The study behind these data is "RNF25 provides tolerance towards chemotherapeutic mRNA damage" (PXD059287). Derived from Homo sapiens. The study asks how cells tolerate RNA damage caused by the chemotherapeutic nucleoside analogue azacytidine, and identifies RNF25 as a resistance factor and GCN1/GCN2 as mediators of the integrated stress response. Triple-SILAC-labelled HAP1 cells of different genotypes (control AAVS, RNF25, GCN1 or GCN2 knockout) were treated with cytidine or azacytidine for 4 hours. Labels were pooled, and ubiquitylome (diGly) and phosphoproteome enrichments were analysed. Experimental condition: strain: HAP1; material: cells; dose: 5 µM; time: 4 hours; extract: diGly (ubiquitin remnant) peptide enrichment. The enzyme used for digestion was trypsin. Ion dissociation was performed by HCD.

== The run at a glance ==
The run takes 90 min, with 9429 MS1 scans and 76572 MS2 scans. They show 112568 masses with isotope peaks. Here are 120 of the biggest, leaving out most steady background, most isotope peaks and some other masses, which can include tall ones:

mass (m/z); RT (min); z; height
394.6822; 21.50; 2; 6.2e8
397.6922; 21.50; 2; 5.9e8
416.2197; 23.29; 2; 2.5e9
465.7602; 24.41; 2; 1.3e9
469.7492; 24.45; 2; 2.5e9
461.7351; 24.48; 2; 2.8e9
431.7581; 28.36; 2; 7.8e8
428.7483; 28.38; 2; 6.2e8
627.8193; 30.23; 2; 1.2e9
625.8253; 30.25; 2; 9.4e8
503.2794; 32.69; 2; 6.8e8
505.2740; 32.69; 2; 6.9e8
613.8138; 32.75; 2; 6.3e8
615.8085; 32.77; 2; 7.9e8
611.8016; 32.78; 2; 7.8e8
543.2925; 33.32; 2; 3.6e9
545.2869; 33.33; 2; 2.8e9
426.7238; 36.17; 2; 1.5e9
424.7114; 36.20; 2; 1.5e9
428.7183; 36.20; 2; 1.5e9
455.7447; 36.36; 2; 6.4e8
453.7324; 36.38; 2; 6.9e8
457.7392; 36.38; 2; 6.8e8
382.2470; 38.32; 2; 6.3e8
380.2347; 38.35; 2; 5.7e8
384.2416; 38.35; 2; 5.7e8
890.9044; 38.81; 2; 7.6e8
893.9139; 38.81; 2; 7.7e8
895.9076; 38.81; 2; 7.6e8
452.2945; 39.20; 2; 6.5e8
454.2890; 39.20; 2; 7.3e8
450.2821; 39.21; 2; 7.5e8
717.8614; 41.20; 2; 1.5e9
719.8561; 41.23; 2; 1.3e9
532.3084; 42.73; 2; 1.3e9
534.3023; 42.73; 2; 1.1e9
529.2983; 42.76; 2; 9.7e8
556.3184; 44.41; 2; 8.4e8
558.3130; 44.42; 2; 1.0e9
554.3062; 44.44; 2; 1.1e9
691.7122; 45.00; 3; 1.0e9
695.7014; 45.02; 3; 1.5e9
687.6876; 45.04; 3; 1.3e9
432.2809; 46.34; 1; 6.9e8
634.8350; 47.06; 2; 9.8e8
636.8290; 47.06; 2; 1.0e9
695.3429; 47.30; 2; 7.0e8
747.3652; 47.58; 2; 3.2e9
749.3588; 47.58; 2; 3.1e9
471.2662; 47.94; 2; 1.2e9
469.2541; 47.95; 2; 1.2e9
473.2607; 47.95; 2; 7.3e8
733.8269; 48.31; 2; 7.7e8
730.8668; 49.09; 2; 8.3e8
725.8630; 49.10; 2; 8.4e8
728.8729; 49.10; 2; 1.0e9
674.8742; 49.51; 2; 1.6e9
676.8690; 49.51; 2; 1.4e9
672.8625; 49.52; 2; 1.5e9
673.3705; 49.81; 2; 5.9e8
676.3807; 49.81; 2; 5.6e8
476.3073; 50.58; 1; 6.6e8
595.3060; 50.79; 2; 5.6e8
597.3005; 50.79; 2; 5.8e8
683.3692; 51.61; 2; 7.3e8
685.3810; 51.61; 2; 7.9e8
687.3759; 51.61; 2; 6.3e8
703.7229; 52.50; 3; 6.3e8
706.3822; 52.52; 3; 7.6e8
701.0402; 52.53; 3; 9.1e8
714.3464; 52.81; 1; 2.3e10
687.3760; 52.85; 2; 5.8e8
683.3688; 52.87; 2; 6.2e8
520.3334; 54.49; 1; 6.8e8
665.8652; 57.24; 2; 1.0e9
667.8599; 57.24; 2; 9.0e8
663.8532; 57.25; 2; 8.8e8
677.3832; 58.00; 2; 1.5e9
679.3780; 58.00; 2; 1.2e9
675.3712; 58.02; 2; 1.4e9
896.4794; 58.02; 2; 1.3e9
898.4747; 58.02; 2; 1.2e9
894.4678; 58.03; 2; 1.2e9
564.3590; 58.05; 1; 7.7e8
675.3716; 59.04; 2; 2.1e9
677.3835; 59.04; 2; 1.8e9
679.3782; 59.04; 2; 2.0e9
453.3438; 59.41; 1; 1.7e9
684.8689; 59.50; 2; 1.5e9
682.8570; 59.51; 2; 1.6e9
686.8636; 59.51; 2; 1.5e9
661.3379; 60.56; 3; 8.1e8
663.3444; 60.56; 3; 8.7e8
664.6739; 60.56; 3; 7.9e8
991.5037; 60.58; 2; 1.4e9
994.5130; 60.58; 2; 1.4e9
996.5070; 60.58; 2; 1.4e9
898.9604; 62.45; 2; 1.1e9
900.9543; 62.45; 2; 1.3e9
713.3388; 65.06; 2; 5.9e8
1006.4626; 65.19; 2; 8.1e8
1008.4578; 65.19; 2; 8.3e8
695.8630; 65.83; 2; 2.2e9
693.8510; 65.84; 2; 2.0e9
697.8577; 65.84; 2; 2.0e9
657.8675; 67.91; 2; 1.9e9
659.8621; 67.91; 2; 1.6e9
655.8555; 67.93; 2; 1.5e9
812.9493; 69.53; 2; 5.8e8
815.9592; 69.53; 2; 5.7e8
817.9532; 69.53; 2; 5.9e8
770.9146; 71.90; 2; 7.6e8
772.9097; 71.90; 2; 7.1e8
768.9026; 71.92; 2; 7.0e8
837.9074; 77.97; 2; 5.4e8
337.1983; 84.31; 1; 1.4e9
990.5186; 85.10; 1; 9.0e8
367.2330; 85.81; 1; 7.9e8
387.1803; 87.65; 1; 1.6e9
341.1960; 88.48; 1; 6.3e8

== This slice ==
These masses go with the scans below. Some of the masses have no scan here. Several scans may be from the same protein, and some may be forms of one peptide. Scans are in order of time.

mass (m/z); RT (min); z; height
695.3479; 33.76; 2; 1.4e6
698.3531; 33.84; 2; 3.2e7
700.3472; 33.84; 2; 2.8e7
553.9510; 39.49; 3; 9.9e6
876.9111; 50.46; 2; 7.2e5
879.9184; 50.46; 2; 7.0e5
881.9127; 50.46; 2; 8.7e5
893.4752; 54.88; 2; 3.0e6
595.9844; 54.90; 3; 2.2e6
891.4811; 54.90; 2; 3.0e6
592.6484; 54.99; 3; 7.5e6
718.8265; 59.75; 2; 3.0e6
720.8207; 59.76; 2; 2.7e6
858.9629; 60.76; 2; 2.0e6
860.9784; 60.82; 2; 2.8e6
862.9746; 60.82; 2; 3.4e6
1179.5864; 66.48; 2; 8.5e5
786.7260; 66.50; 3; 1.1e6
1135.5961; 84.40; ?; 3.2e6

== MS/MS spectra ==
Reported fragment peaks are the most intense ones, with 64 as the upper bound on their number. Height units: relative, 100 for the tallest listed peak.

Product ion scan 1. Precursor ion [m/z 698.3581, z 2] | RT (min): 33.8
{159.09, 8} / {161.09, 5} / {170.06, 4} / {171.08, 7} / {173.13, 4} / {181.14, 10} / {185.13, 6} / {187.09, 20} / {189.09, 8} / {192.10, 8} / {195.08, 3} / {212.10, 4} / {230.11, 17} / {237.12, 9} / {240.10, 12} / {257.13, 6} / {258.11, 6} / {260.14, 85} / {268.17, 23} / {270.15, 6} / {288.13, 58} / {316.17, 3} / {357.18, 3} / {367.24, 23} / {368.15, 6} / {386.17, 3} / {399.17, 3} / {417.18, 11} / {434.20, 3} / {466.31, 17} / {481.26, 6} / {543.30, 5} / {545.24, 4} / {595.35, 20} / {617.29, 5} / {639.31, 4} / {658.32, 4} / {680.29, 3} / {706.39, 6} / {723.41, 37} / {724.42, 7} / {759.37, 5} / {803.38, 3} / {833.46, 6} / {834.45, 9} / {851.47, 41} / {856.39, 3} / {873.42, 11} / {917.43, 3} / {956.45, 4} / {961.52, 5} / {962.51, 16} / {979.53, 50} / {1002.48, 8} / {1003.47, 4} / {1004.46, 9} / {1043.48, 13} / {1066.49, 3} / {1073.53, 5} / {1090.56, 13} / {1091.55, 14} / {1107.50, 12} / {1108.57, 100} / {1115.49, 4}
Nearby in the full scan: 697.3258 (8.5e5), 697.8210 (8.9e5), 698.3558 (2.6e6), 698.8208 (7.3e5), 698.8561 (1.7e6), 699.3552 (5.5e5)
Explained peaks: y1 = 181.14, y2 = 268.17, y3 = 367.24, y4 = 466.31, y5 = 595.35, y6 = 723.41, y7 = 851.47, y8 = 979.53, y9 = 1108.57, b2 = 288.13, b3 = 417.18, b4 = 545.24, y6-17 = 706.39, y7-18 = 833.46, y7-17 = 834.45, y8-18 = 961.52, y8-17 = 962.51, y8-18^2 = 481.26, y9-18 = 1090.56, y9-17 = 1091.55, y10-17^2 = 639.31, b3-18 = 399.17, a2 = 260.14, internal-EQ-28 = 230.11, internal-EQ-18 = 240.10, internal-QQ = 257.13, internal-EQ = 258.11, internal-QEV = 357.18, internal-EQQ-18 = 368.15, internal-EQQ = 386.17, imm W = 159.09
Candidate: TWEQQQEVVSR[Label:13C(6)] - 0.90
Source protein: Drebrin-like protein (DBNL, Q9UJU6)

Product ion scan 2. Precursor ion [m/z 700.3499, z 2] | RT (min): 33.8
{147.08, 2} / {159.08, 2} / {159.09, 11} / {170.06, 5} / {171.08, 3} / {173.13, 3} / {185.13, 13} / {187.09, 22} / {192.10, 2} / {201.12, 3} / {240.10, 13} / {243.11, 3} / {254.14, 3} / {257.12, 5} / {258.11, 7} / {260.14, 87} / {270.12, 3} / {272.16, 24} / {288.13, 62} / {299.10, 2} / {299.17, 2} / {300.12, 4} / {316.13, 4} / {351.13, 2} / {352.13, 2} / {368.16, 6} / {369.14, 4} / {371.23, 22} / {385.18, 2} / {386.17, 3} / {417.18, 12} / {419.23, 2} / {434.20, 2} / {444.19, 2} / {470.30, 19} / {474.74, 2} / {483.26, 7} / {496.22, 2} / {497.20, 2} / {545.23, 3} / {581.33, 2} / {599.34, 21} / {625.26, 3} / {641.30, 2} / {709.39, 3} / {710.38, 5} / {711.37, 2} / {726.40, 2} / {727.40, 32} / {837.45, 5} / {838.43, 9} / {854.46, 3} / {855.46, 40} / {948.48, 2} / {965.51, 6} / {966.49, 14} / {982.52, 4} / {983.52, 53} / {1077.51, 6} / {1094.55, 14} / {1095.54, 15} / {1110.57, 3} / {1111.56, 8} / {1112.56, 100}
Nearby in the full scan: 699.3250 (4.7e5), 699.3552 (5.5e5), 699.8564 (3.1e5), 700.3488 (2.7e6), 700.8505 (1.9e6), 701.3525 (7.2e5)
Relative to scan 1, the neutral mass is about 3.98 Da heavier. Recurring here: that scan's b2, b3 and b4. Shifted by that mass: that scan's y1 to 185.13, y2 to 272.16, y3 to 371.23, y4 to 470.30, y5 to 599.34.
Explained peaks: y1 = 185.13, y2 = 272.16, y3 = 371.23, y4 = 470.30, y5 = 599.34, y6 = 727.40, y7 = 855.46, y8 = 983.52, y9 = 1112.56, b2 = 288.13, b3 = 417.18, b4 = 545.23, y5-18 = 581.33, y6-18 = 709.39, y6-17 = 710.38, y7-18 = 837.45, y7-17 = 838.43, y7-18^2 = 419.23, y8-18 = 965.51, y8-17 = 966.49, y8-18^2 = 483.26, y9-18 = 1094.55, y9-17 = 1095.54, y10-17^2 = 641.30, b2-18 = 270.12, a2 = 260.14, internal-EQ-18 = 240.10, internal-QQ = 257.12, internal-EQ = 258.11, internal-WE = 316.13, internal-EQQ-18 = 368.16, internal-QQQ = 385.18, internal-EQQ = 386.17, internal-WEQ = 444.19, imm W = 159.09
Candidate: TWEQQQEVVSR[Label:13C(6)15N(4)] - 0.99
Source protein: Drebrin-like protein (DBNL, Q9UJU6)

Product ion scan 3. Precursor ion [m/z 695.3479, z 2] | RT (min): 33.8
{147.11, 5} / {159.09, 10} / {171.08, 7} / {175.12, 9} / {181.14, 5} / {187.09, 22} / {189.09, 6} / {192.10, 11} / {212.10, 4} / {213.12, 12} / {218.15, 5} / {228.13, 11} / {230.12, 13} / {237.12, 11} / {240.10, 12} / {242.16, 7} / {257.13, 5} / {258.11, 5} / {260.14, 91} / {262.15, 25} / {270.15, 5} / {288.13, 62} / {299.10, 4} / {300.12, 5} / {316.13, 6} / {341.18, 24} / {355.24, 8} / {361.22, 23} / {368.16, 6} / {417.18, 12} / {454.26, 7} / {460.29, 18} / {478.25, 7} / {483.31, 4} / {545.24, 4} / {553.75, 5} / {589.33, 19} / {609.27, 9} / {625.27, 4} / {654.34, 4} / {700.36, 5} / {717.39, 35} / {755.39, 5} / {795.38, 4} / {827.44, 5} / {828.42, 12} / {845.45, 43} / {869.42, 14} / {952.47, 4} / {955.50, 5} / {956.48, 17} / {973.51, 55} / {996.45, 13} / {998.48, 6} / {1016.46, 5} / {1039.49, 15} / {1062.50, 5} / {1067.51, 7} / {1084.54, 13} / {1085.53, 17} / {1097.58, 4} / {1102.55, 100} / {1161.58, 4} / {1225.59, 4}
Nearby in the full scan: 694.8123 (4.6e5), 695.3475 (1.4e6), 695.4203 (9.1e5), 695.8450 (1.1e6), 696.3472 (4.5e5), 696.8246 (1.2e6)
Relative to scan 1, the neutral mass is about 6.02 Da lighter. Shared peaks include that scan's b2, b3 and b4. Shifted by that mass: that scan's y1 to 175.12, y2 to 262.15, y3 to 361.22, y4 to 460.29, y5 to 589.33.
Explained peaks: y1 = 175.12, y2 = 262.15, y3 = 361.22, y4 = 460.29, y5 = 589.33, y6 = 717.39, y7 = 845.45, y8 = 973.51, y9 = 1102.55, b2 = 288.13, b3 = 417.18, b4 = 545.24, y6-17 = 700.36, y7-18 = 827.44, y7-17 = 828.42, y8-18 = 955.50, y8-17 = 956.48, y8-18^2 = 478.25, y9-18 = 1084.54, y9-17 = 1085.53, a2 = 260.14, internal-EQ-28 = 230.12, internal-EQ-18 = 240.10, internal-QQ = 257.13, internal-EQ = 258.11, internal-WE = 316.13, imm W = 159.09
Candidate: TWEQQQEVVSR - 0.90
Source protein: Drebrin-like protein (DBNL, Q9UJU6)

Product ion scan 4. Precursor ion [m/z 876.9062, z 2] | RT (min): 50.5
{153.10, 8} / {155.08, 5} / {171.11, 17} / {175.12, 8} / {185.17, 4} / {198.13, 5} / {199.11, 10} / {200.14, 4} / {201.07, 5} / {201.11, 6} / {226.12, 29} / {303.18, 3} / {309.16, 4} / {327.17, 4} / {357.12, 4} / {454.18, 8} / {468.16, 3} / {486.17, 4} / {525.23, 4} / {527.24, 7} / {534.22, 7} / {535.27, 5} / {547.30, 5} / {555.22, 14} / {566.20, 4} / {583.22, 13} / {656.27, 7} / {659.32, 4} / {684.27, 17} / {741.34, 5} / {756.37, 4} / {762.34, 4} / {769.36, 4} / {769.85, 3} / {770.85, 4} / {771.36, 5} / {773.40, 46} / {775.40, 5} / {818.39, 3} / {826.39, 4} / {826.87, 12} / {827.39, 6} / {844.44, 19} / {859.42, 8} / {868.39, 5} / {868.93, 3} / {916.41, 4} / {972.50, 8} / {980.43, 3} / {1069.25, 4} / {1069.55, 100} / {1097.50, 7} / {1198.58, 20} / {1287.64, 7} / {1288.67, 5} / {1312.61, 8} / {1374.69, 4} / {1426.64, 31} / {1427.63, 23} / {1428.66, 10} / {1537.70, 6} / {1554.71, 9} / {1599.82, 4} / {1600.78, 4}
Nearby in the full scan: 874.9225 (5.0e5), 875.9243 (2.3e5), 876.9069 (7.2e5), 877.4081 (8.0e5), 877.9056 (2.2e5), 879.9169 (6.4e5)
Explained peaks: y1 = 175.12, y2 = 303.18, y4 = 547.30, y6 = 773.40, y7 = 844.44, y8 = 972.50, y9 = 1069.55, y9^2 = 535.27, y10 = 1198.58, y11 = 1426.64, y12 = 1554.71, y13^2 = 826.39, b2 = 199.11, b3 = 327.17, b4 = 555.22, b5 = 684.27, y5-17 = 659.32, y6-17 = 756.37, b3-18 = 309.16, a2 = 171.11, a5 = 656.27, precursor-17^2 = 868.39, internal-PQ-28 = 198.13, internal-PQ = 226.12, internal-QC[+125.0477] = 357.12, internal-PQC[+125.0477] = 454.18, internal-QC[+125.0477]E = 486.17, internal-PQC[+125.0477]E = 583.22
Candidate: TPQC[+125.0477]EPQAPEMLQR - 0.90
Source protein: Nuclear factor NF-kappa-B p100 subunit (NFKB2, Q00653)

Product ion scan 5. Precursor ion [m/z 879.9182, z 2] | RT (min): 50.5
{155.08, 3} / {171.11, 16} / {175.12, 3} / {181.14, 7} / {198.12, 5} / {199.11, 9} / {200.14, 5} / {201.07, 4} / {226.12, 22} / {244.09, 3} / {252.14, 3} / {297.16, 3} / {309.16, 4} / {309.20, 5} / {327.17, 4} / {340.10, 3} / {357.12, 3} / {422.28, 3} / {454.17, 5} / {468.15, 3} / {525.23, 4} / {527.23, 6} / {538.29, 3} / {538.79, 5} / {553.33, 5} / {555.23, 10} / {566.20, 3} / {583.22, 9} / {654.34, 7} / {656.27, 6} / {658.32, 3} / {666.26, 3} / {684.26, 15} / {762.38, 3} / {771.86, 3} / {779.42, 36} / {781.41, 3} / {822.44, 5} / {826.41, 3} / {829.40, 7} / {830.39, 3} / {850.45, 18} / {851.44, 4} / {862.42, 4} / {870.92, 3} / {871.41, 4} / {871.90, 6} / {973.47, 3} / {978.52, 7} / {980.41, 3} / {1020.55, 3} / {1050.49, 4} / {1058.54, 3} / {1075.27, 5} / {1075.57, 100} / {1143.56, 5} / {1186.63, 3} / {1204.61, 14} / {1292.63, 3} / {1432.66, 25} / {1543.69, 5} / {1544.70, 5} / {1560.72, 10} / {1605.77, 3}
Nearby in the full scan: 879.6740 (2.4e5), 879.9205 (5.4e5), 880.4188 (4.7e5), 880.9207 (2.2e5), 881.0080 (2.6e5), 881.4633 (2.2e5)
Compared with scan 4, this peptide measures about 6.02 Da heavier. Recurring here: that scan's b2, b3, b4 and b5. Moved by the same mass: scan 4's y1 to 181.14, y2 to 309.20, y4 to 553.33, y6 to 779.42, y7 to 850.45.
Explained peaks: y1 = 181.14, y2 = 309.20, y3 = 422.28, y4 = 553.33, y6 = 779.42, y7 = 850.45, y8 = 978.52, y9 = 1075.57, y9^2 = 538.29, y10 = 1204.61, y11 = 1432.66, y12 = 1560.72, y13^2 = 829.40, b2 = 199.11, b3 = 327.17, b4 = 555.23, b5 = 684.26, b8 = 980.41, y6-17 = 762.38, y9-17 = 1058.54, y12-17 = 1543.69, y12-18^2 = 771.86, b3-18 = 309.16, b5-18 = 666.26, a2 = 171.11, a4 = 527.23, a5 = 656.27, precursor-18^2 = 870.92, precursor-17^2 = 871.41, internal-PQ-28 = 198.12, internal-PQ = 226.12, internal-PQA = 297.16, internal-QC[+125.0477] = 357.12, internal-PQC[+125.0477] = 454.17, internal-PQC[+125.0477]E = 583.22, precursor-17^2 iso1 = 871.90, y12-17 iso1 = 1544.70
Candidate: TPQC[+125.0477]EPQAPEMLQR[+6.0201] - 0.90
Source protein: Nuclear factor NF-kappa-B p100 subunit (NFKB2, Q00653)

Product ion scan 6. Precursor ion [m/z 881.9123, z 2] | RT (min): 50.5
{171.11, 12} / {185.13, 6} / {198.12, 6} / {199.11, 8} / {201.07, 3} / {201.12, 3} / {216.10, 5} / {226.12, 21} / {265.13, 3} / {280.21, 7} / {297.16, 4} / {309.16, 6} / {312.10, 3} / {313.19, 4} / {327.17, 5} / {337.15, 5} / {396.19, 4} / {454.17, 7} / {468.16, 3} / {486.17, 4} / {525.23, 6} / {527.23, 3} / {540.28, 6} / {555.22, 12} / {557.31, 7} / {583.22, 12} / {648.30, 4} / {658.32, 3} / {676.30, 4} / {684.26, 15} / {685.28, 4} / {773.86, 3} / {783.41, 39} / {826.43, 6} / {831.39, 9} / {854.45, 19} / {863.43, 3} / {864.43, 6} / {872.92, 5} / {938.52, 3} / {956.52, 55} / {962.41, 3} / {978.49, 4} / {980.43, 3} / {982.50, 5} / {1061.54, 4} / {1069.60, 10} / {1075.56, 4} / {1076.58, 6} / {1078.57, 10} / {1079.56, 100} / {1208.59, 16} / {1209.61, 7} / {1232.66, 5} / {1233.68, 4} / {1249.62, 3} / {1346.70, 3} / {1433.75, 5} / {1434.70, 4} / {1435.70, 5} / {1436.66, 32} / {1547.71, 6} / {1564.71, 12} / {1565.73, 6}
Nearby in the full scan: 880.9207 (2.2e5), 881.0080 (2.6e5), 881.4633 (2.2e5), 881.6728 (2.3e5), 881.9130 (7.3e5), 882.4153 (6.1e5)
Relative to scan 4, this peptide measures about 10.01 Da heavier. Recurring here: scan 4's b2, b3, b4 and b5. Moved by the same mass: that scan's y1 to 185.13, y2 to 313.19, y4 to 557.31, y6 to 783.41, y7 to 854.45.
Explained peaks: y1 = 185.13, y2 = 313.19, y4 = 557.31, y6 = 783.41, y7 = 854.45, y8 = 982.50, y9 = 1079.56, y9^2 = 540.28, y10 = 1208.59, y11 = 1436.66, y12 = 1564.71, y13^2 = 831.39, b2 = 199.11, b3 = 327.17, b4 = 555.22, b5 = 684.26, b8 = 980.43, y9-18 = 1061.54, y12-17 = 1547.71, y12-18^2 = 773.86, b3-18 = 309.16, b8-18 = 962.41, a2 = 171.11, a4 = 527.23, precursor-18^2 = 872.92, internal-PQ-28 = 198.12, internal-PQ = 226.12, internal-PQA = 297.16, internal-PQC[+125.0477] = 454.17, internal-QC[+125.0477]E-18 = 468.16, internal-QC[+125.0477]E = 486.17, internal-PQC[+125.0477]E = 583.22
Candidate: TPQC[+125.0477]EPQAPEMLQR[+10.0083] - 0.90
Source protein: Nuclear factor NF-kappa-B p100 subunit (NFKB2, Q00653)

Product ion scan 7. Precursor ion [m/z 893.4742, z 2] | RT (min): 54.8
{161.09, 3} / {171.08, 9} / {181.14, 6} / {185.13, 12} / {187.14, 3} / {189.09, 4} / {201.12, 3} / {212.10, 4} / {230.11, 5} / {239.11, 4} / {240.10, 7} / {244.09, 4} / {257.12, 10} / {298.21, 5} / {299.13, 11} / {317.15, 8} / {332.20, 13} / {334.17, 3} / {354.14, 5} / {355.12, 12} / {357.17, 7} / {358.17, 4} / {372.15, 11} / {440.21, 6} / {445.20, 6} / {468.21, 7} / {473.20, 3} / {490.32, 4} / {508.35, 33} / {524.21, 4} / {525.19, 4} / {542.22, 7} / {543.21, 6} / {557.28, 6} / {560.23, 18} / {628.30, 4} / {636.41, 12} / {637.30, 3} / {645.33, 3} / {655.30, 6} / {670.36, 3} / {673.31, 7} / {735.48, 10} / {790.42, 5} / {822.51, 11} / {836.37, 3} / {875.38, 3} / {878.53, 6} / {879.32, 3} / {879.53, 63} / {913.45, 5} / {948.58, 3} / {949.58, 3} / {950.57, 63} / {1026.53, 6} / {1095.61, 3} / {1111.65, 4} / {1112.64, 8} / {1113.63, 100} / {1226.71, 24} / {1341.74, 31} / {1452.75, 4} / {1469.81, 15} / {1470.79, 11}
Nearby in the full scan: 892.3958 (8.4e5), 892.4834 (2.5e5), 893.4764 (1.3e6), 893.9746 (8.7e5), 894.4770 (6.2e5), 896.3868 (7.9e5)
Explained peaks: y1 = 185.13, y2 = 298.21, y4 = 508.35, y5 = 636.41, y6 = 735.48, y7 = 822.51, y8 = 879.53, y9 = 950.57, y10 = 1113.63, y11 = 1226.71, y12 = 1341.74, y13 = 1469.81, b2 = 189.09, b3 = 317.15, b4 = 445.20, b5 = 560.23, b6 = 673.31, b7 = 836.37, y10-18 = 1095.61, y13-17 = 1452.75, y14-18^2 = 790.42, b2-18 = 171.08, b3-18 = 299.13, b5-18 = 542.22, b5-17 = 543.21, b6-18 = 655.30, a2 = 161.09, internal-TQ-18 = 212.10, internal-TQ = 230.11, internal-QD = 244.09, internal-QQ = 257.12, internal-QDI = 357.17, internal-TQQ = 358.17, internal-QQD = 372.15, internal-TQQD = 473.20
Candidate: STQQDIYAGSVQPILR[Label:13C(6)15N(4)] - 0.99
Source protein: Kinesin-like protein KIF22 (KIF22, Q14807)

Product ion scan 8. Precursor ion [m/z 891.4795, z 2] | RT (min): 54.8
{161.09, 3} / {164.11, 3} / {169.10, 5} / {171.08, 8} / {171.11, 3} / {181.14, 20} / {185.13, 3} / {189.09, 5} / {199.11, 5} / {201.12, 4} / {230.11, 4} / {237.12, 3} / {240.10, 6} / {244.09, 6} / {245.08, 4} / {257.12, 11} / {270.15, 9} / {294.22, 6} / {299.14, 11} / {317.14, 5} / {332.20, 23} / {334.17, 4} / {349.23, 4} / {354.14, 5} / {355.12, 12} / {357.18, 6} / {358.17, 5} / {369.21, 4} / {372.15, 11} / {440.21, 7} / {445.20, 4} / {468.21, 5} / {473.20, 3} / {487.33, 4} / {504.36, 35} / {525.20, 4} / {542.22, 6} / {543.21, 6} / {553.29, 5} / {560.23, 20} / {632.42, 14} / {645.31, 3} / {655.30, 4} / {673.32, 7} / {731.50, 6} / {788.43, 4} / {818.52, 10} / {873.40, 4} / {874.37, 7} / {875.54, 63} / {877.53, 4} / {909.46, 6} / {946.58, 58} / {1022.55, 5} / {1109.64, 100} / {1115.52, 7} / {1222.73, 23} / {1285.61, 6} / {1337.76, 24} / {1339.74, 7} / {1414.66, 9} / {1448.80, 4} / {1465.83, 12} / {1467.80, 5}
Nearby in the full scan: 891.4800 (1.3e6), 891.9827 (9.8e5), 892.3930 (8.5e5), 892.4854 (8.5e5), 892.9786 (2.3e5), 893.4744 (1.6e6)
Against scan 7, the neutral mass is about 3.99 Da lighter. Recurring here: that scan's b2, b3, b4, b5 and b6. Moved by the same mass: that scan's y1 to 181.14, y2 to 294.22, y4 to 504.36, y5 to 632.42, y6 to 731.50.
Explained peaks: y1 = 181.14, y2 = 294.22, y4 = 504.36, y5 = 632.42, y6 = 731.50, y7 = 818.52, y8 = 875.54, y9 = 946.58, y10 = 1109.64, y11 = 1222.73, y12 = 1337.76, y13 = 1465.83, b2 = 189.09, b3 = 317.14, b4 = 445.20, b5 = 560.23, b6 = 673.32, y1-17 = 164.11, y4-17 = 487.33, y13-17 = 1448.80, y14-18^2 = 788.43, b2-18 = 171.08, b3-18 = 299.14, b5-18 = 542.22, b5-17 = 543.21, b6-18 = 655.30, a2 = 161.09, internal-TQ = 230.11, internal-QD = 244.09, internal-QQ = 257.12, internal-QDI = 357.18, internal-TQQ = 358.17, internal-QQD = 372.15, internal-TQQD = 473.20
Candidate: STQQDIYAGSVQPILR[Label:13C(6)] - 0.99
Source protein: Kinesin-like protein KIF22 (KIF22, Q14807)

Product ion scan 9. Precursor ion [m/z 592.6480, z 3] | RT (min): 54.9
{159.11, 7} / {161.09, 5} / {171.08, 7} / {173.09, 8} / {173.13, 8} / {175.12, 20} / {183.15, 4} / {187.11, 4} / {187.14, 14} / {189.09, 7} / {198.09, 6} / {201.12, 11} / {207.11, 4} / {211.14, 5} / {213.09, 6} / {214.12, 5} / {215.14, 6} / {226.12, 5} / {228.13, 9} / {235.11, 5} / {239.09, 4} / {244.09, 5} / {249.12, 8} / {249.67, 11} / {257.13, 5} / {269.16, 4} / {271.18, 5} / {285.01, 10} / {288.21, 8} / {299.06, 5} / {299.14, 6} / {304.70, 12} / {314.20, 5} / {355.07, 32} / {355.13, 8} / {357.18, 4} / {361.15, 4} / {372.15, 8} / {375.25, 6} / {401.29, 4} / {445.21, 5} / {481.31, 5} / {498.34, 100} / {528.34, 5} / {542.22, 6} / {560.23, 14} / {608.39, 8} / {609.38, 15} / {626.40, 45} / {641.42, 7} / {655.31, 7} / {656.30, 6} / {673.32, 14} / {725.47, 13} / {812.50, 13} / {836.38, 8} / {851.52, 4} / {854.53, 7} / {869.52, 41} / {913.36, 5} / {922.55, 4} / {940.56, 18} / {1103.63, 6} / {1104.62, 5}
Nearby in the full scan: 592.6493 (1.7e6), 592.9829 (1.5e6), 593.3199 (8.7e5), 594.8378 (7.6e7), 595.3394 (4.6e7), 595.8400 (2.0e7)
Against scan 8, the neutral mass is about 6.02 Da lighter. Shared peaks include that scan's b2, b4, b5 and b6. Moved by the same mass: scan 8's y1 to 175.12, y2 to 288.21, y4 to 498.34, y5 to 626.40, y6 to 725.47.
Explained peaks: y1 = 175.12, y2 = 288.21, y3 = 401.29, y4 = 498.34, y4^2 = 249.67, y5 = 626.40, y6 = 725.47, y7 = 812.50, y8 = 869.52, y9 = 940.56, y10 = 1103.63, b2 = 189.09, b4 = 445.21, b5 = 560.23, b6 = 673.32, b7 = 836.38, y2-17 = 271.18, y4-17 = 481.31, y5-17 = 609.38, y8-18 = 851.52, y9-18 = 922.55, b2-18 = 171.08, b3-18 = 299.14, b5-18 = 542.22, b6-18 = 655.31, a2 = 161.09, internal-SV-28 = 159.11, internal-PI-28 = 183.15, internal-SV = 187.11, internal-YA-28 = 207.11, internal-PI = 211.14, internal-QP = 226.12, internal-VQ = 228.13, internal-YA = 235.11, internal-QD = 244.09, internal-QQ = 257.13, internal-QDI = 357.18, internal-QQD = 372.15
Candidate: STQQDIYAGSVQPILR - 0.99
Source protein: Kinesin-like protein KIF22 (KIF22, Q14807)

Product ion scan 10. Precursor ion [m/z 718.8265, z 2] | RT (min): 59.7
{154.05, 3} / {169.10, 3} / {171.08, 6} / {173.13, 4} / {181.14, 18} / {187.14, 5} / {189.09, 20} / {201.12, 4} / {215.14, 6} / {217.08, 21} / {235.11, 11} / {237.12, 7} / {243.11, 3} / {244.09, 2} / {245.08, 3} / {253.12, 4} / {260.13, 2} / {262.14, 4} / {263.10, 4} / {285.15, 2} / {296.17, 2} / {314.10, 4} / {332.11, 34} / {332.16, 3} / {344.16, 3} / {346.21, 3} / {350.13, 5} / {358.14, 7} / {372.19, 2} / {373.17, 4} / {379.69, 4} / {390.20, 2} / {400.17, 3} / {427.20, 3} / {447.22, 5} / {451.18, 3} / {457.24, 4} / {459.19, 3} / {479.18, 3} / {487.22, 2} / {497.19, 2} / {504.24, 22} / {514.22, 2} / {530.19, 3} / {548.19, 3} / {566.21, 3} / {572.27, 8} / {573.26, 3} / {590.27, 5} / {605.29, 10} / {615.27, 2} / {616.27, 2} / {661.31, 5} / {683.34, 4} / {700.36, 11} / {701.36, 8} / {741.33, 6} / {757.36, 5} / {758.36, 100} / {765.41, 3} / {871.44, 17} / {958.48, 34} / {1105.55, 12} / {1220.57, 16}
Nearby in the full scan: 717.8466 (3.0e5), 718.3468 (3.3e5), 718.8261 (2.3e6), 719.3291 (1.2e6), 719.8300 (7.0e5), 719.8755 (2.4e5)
Explained peaks: y1 = 181.14, y2 = 296.17, y3 = 427.20, y4 = 590.27, y5 = 661.31, y6 = 758.36, y6^2 = 379.69, y7 = 871.44, y8 = 958.48, y9 = 1105.55, y10 = 1220.57, b2 = 217.08, b3 = 332.11, b4 = 479.18, b5 = 566.21, y4-18 = 572.27, y6-17 = 741.33, b3-18 = 314.10, b5-18 = 548.19, a2 = 189.09, a4 = 451.18, internal-PA = 169.10, internal-SL-28 = 173.13, internal-SL = 201.12, internal-FS = 235.11, internal-ED = 245.08, internal-DF = 263.10, internal-PAY = 332.16, internal-DFS = 350.13
Candidate: SEDFSLPAYMDR[Label:13C(6)] - 0.99
Source protein: Cytochrome c oxidase subunit 4 isoform 1, mitochondrial (COX4I1, P13073)

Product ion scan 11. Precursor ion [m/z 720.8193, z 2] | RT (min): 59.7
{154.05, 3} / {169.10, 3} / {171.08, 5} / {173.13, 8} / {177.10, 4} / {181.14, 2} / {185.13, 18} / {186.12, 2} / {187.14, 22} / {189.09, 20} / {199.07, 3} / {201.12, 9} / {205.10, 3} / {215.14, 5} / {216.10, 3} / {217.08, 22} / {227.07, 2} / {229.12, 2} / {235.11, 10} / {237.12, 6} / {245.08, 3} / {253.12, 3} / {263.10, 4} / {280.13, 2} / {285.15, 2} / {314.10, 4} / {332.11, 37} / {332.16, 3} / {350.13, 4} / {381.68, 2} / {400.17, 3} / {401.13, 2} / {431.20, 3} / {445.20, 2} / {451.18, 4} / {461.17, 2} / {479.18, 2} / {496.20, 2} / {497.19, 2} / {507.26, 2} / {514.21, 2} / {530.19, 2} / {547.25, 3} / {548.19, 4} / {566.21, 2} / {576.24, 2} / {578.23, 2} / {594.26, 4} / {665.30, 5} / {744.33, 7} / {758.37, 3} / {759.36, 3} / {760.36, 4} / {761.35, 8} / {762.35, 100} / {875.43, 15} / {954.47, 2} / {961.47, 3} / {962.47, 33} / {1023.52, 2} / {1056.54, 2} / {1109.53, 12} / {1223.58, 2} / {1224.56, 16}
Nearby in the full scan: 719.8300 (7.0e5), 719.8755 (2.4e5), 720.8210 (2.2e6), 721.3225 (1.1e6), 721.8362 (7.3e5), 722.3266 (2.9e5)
Relative to scan 10, this peptide measures about 3.99 Da heavier. The peaks in common include scan 10's b2, b3, b4 and b5. Shifted by that mass: scan 10's y1 to 185.13, y3 to 431.20, y4 to 594.26, y5 to 665.30, y6 to 762.35.
Explained peaks: y1 = 185.13, y3 = 431.20, y4 = 594.26, y5 = 665.30, y6 = 762.35, y6^2 = 381.68, y7 = 875.43, y8 = 962.47, y9 = 1109.53, y10 = 1224.56, b2 = 217.08, b3 = 332.11, b4 = 479.18, b5 = 566.21, b2-18 = 199.07, b3-18 = 314.10, b4-18 = 461.17, a2 = 189.09, a4 = 451.18, internal-PA = 169.10, internal-SL-28 = 173.13, internal-SL = 201.12, internal-ED-18 = 227.07, internal-FS = 235.11, internal-ED = 245.08, internal-DF = 263.10, internal-PAY = 332.16, internal-DFS = 350.13, internal-PAYMD = 578.23
Candidate: SEDFSLPAYMDR[Label:13C(6)15N(4)] - 0.99
Source protein: Cytochrome c oxidase subunit 4 isoform 1, mitochondrial (COX4I1, P13073)

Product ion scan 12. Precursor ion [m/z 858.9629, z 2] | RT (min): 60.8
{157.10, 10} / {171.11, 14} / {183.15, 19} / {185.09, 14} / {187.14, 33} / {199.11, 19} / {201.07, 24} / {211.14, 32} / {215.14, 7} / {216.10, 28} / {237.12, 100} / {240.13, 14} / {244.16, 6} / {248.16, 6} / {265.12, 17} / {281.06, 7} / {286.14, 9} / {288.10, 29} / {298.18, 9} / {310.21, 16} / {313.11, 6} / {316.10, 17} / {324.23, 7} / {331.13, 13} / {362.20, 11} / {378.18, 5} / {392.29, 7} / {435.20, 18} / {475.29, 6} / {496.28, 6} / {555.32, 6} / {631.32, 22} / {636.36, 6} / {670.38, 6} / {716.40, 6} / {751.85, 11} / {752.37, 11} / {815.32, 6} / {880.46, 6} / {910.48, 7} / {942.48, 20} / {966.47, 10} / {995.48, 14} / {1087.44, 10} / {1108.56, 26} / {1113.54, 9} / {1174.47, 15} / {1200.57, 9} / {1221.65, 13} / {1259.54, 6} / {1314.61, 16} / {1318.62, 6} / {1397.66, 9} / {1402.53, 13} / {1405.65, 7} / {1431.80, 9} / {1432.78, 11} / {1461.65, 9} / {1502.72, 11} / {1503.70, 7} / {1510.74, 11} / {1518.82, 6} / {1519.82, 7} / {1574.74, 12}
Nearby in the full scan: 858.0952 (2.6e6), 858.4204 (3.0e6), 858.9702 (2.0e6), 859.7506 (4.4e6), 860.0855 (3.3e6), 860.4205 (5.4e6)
Explained peaks: y2 = 248.16, y3 = 362.20, y4 = 475.29, y7 = 880.46, y8 = 995.48, y9 = 1108.56, y10 = 1221.65, y12 = 1431.80, y12^2 = 716.40, y13 = 1518.82, b2 = 199.11, b3 = 286.14, b5 = 496.28, a2 = 171.11, y13 iso1 = 1519.82
Candidate: TPSPLILDQNYINTK - 0.99
Source protein: Cyclin-L1 (CCNL1, Q9UK58)

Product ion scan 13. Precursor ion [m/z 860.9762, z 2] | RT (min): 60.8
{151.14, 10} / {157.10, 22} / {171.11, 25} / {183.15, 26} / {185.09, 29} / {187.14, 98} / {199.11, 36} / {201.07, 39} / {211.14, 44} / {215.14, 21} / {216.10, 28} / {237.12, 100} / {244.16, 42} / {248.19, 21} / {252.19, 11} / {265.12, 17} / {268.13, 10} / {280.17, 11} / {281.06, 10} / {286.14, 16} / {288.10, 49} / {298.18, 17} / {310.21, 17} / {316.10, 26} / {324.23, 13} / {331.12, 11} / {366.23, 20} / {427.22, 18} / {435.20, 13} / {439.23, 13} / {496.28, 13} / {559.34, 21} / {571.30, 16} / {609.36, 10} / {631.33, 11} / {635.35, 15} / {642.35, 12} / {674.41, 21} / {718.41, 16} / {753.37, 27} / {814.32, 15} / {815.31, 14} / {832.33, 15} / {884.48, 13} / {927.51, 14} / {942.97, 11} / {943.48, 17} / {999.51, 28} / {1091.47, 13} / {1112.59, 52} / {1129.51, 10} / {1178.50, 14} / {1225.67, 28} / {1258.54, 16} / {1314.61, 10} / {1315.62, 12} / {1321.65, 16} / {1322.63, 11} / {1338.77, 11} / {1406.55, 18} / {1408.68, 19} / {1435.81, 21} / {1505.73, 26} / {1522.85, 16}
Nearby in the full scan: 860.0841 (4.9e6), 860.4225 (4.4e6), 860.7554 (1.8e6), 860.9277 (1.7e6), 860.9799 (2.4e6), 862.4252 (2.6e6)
Relative to scan 12, this peptide measures about 4.03 Da heavier. The peaks in common include that scan's b2, b3 and b5. Shifted by that mass: that scan's y2 to 252.19, y3 to 366.23, y7 to 884.48, y8 to 999.51, y9 to 1112.59.
Explained peaks: y1 = 151.14, y2 = 252.19, y3 = 366.23, y7 = 884.48, y8 = 999.51, y9 = 1112.59, y10 = 1225.67, y11 = 1338.77, y12 = 1435.81, y12^2 = 718.41, y13 = 1522.85, b2 = 199.11, b3 = 286.14, b5 = 496.28, b6 = 609.36, b3-18 = 268.13, a2 = 171.11, internal-SPL-18 = 280.17, internal-SPL = 298.18, internal-PLI = 324.23
Candidate: TPSPLILDQNYINTK[Label:2H(4)] - 0.99
Source protein: Cyclin-L1 (CCNL1, Q9UK58)

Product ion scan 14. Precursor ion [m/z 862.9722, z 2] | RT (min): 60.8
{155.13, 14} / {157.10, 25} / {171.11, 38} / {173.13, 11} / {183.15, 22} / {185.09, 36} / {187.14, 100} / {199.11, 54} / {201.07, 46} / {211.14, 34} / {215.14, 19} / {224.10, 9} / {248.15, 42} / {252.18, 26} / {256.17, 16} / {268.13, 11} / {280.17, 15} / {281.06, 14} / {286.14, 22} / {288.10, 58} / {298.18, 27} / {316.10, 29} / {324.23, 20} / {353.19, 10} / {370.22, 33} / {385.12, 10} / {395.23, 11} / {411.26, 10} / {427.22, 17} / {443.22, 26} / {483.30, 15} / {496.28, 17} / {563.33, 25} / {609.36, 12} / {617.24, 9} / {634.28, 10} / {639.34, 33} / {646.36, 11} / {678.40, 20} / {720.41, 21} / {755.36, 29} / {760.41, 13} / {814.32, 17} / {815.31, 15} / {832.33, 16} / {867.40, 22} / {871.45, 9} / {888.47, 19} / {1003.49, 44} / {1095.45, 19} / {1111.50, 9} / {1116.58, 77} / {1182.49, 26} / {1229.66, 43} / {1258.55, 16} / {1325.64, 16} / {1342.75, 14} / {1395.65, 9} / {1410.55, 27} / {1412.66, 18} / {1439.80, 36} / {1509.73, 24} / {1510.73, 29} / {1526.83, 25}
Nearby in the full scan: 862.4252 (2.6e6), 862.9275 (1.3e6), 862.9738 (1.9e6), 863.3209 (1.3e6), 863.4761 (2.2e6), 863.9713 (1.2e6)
Against scan 12, the neutral mass is about 8.02 Da heavier. Recurring here: scan 12's b2, b3 and b5. Moved by the same mass: scan 12's y2 to 256.17, y3 to 370.22, y4 to 483.30, y7 to 888.47, y8 to 1003.49.
Explained peaks: y1 = 155.13, y2 = 256.17, y3 = 370.22, y4 = 483.30, y5 = 646.36, y6 = 760.41, y7 = 888.47, y8 = 1003.49, y9 = 1116.58, y10 = 1229.66, y11 = 1342.75, y12 = 1439.80, y12^2 = 720.41, y13 = 1526.83, b2 = 199.11, b3 = 286.14, b5 = 496.28, b6 = 609.36, y3-17 = 353.19, y7-17 = 871.45, b3-18 = 268.13, a2 = 171.11, internal-SPL-18 = 280.17, internal-SPL = 298.18, internal-PLI = 324.23, internal-PSPL = 395.23, internal-SPLI = 411.26
Candidate: TPSPLILDQNYINTK[Label:13C(6)15N(2)] - 0.99
Source protein: Cyclin-L1 (CCNL1, Q9UK58)

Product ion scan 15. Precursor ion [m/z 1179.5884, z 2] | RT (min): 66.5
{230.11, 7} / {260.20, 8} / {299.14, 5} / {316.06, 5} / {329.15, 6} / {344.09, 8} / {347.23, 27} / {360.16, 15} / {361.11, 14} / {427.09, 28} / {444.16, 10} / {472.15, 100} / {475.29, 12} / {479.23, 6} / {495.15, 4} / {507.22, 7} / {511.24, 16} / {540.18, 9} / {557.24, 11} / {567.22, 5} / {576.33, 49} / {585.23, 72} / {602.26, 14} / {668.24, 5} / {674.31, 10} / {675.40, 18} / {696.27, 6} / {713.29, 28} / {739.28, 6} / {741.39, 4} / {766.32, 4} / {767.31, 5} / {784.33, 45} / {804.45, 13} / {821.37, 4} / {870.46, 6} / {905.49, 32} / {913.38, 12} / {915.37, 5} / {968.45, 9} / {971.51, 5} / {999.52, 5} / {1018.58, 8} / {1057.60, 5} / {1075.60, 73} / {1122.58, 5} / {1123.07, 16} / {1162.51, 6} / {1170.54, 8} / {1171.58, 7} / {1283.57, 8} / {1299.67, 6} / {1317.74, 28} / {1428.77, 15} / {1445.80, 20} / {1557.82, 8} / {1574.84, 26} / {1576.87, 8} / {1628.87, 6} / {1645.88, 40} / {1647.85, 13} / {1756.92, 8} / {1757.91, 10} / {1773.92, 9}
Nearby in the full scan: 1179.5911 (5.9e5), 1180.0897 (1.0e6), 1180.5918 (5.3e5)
Explained peaks: y2 = 260.20, y3 = 347.23, y4 = 475.29, y5 = 576.33, y6 = 675.40, y7 = 804.45, y8 = 905.49, y9 = 1018.58, y10 = 1075.60, y11 = 1317.74, y12 = 1445.80, y13 = 1574.84, y14 = 1645.88, y15 = 1773.92, b2 = 344.09, b3 = 472.15, b4 = 585.23, b5 = 713.29, b6 = 784.33, b7 = 913.38, b9 = 1283.57, y10-18 = 1057.60, y12-17 = 1428.77, y13-17 = 1557.82, y14-17 = 1628.87, y15-17 = 1756.92, y17-17^2 = 999.52, b4-18 = 567.22, b5-17 = 696.27, b6-18 = 766.32, b6-17 = 767.31, a3 = 444.16, a4 = 557.24, internal-TQ = 230.11, internal-QAE = 329.15, y15-17 iso1 = 1757.91
Candidate: C[+125.0477]DQLQAEQK[+114.0429]GLTEVTQSLK - 0.90
Source protein: Tax1-binding protein 1 (TAX1BP1, Q86VP1)

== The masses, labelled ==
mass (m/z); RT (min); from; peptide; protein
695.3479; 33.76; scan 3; TWEQQQEVVSR; DBNL
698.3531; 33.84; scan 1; TWEQQQEVVSR[Label:13C(6)]; DBNL
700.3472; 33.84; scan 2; TWEQQQEVVSR[Label:13C(6)15N(4)]; DBNL
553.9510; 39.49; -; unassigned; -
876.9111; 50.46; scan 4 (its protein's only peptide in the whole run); TPQC[+125.0477]EPQAPEMLQR; NFKB2 (rests on one peptide)
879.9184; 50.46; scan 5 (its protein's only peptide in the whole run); TPQC[+125.0477]EPQAPEMLQR[+6.0201]; NFKB2 (rests on one peptide)
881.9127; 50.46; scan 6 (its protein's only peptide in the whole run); TPQC[+125.0477]EPQAPEMLQR[+10.0083]; NFKB2 (rests on one peptide)
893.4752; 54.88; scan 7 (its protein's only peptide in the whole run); STQQDIYAGSVQPILR[Label:13C(6)15N(4)]; KIF22 (rests on one peptide)
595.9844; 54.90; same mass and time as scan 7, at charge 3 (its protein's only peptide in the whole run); STQQDIYAGSVQPILR[Label:13C(6)15N(4)]; KIF22 (rests on one peptide)
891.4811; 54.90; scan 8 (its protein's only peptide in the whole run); STQQDIYAGSVQPILR[Label:13C(6)]; KIF22 (rests on one peptide)
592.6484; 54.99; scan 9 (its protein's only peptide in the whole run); STQQDIYAGSVQPILR; KIF22 (rests on one peptide)
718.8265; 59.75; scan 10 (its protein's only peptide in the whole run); SEDFSLPAYMDR[Label:13C(6)]; COX4I1 (rests on one peptide)
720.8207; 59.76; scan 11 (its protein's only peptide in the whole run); SEDFSLPAYMDR[Label:13C(6)15N(4)]; COX4I1 (rests on one peptide)
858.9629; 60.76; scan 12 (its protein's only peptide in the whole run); TPSPLILDQNYINTK; CCNL1 (rests on one peptide)
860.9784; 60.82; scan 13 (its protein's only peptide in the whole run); TPSPLILDQNYINTK[Label:2H(4)]; CCNL1 (rests on one peptide)
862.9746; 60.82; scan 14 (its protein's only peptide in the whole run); TPSPLILDQNYINTK[Label:13C(6)15N(2)]; CCNL1 (rests on one peptide)
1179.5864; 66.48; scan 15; C[+125.0477]DQLQAEQK[+114.0429]GLTEVTQSLK; TAX1BP1
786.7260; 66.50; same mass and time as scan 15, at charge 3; C[+125.0477]DQLQAEQK[+114.0429]GLTEVTQSLK; TAX1BP1
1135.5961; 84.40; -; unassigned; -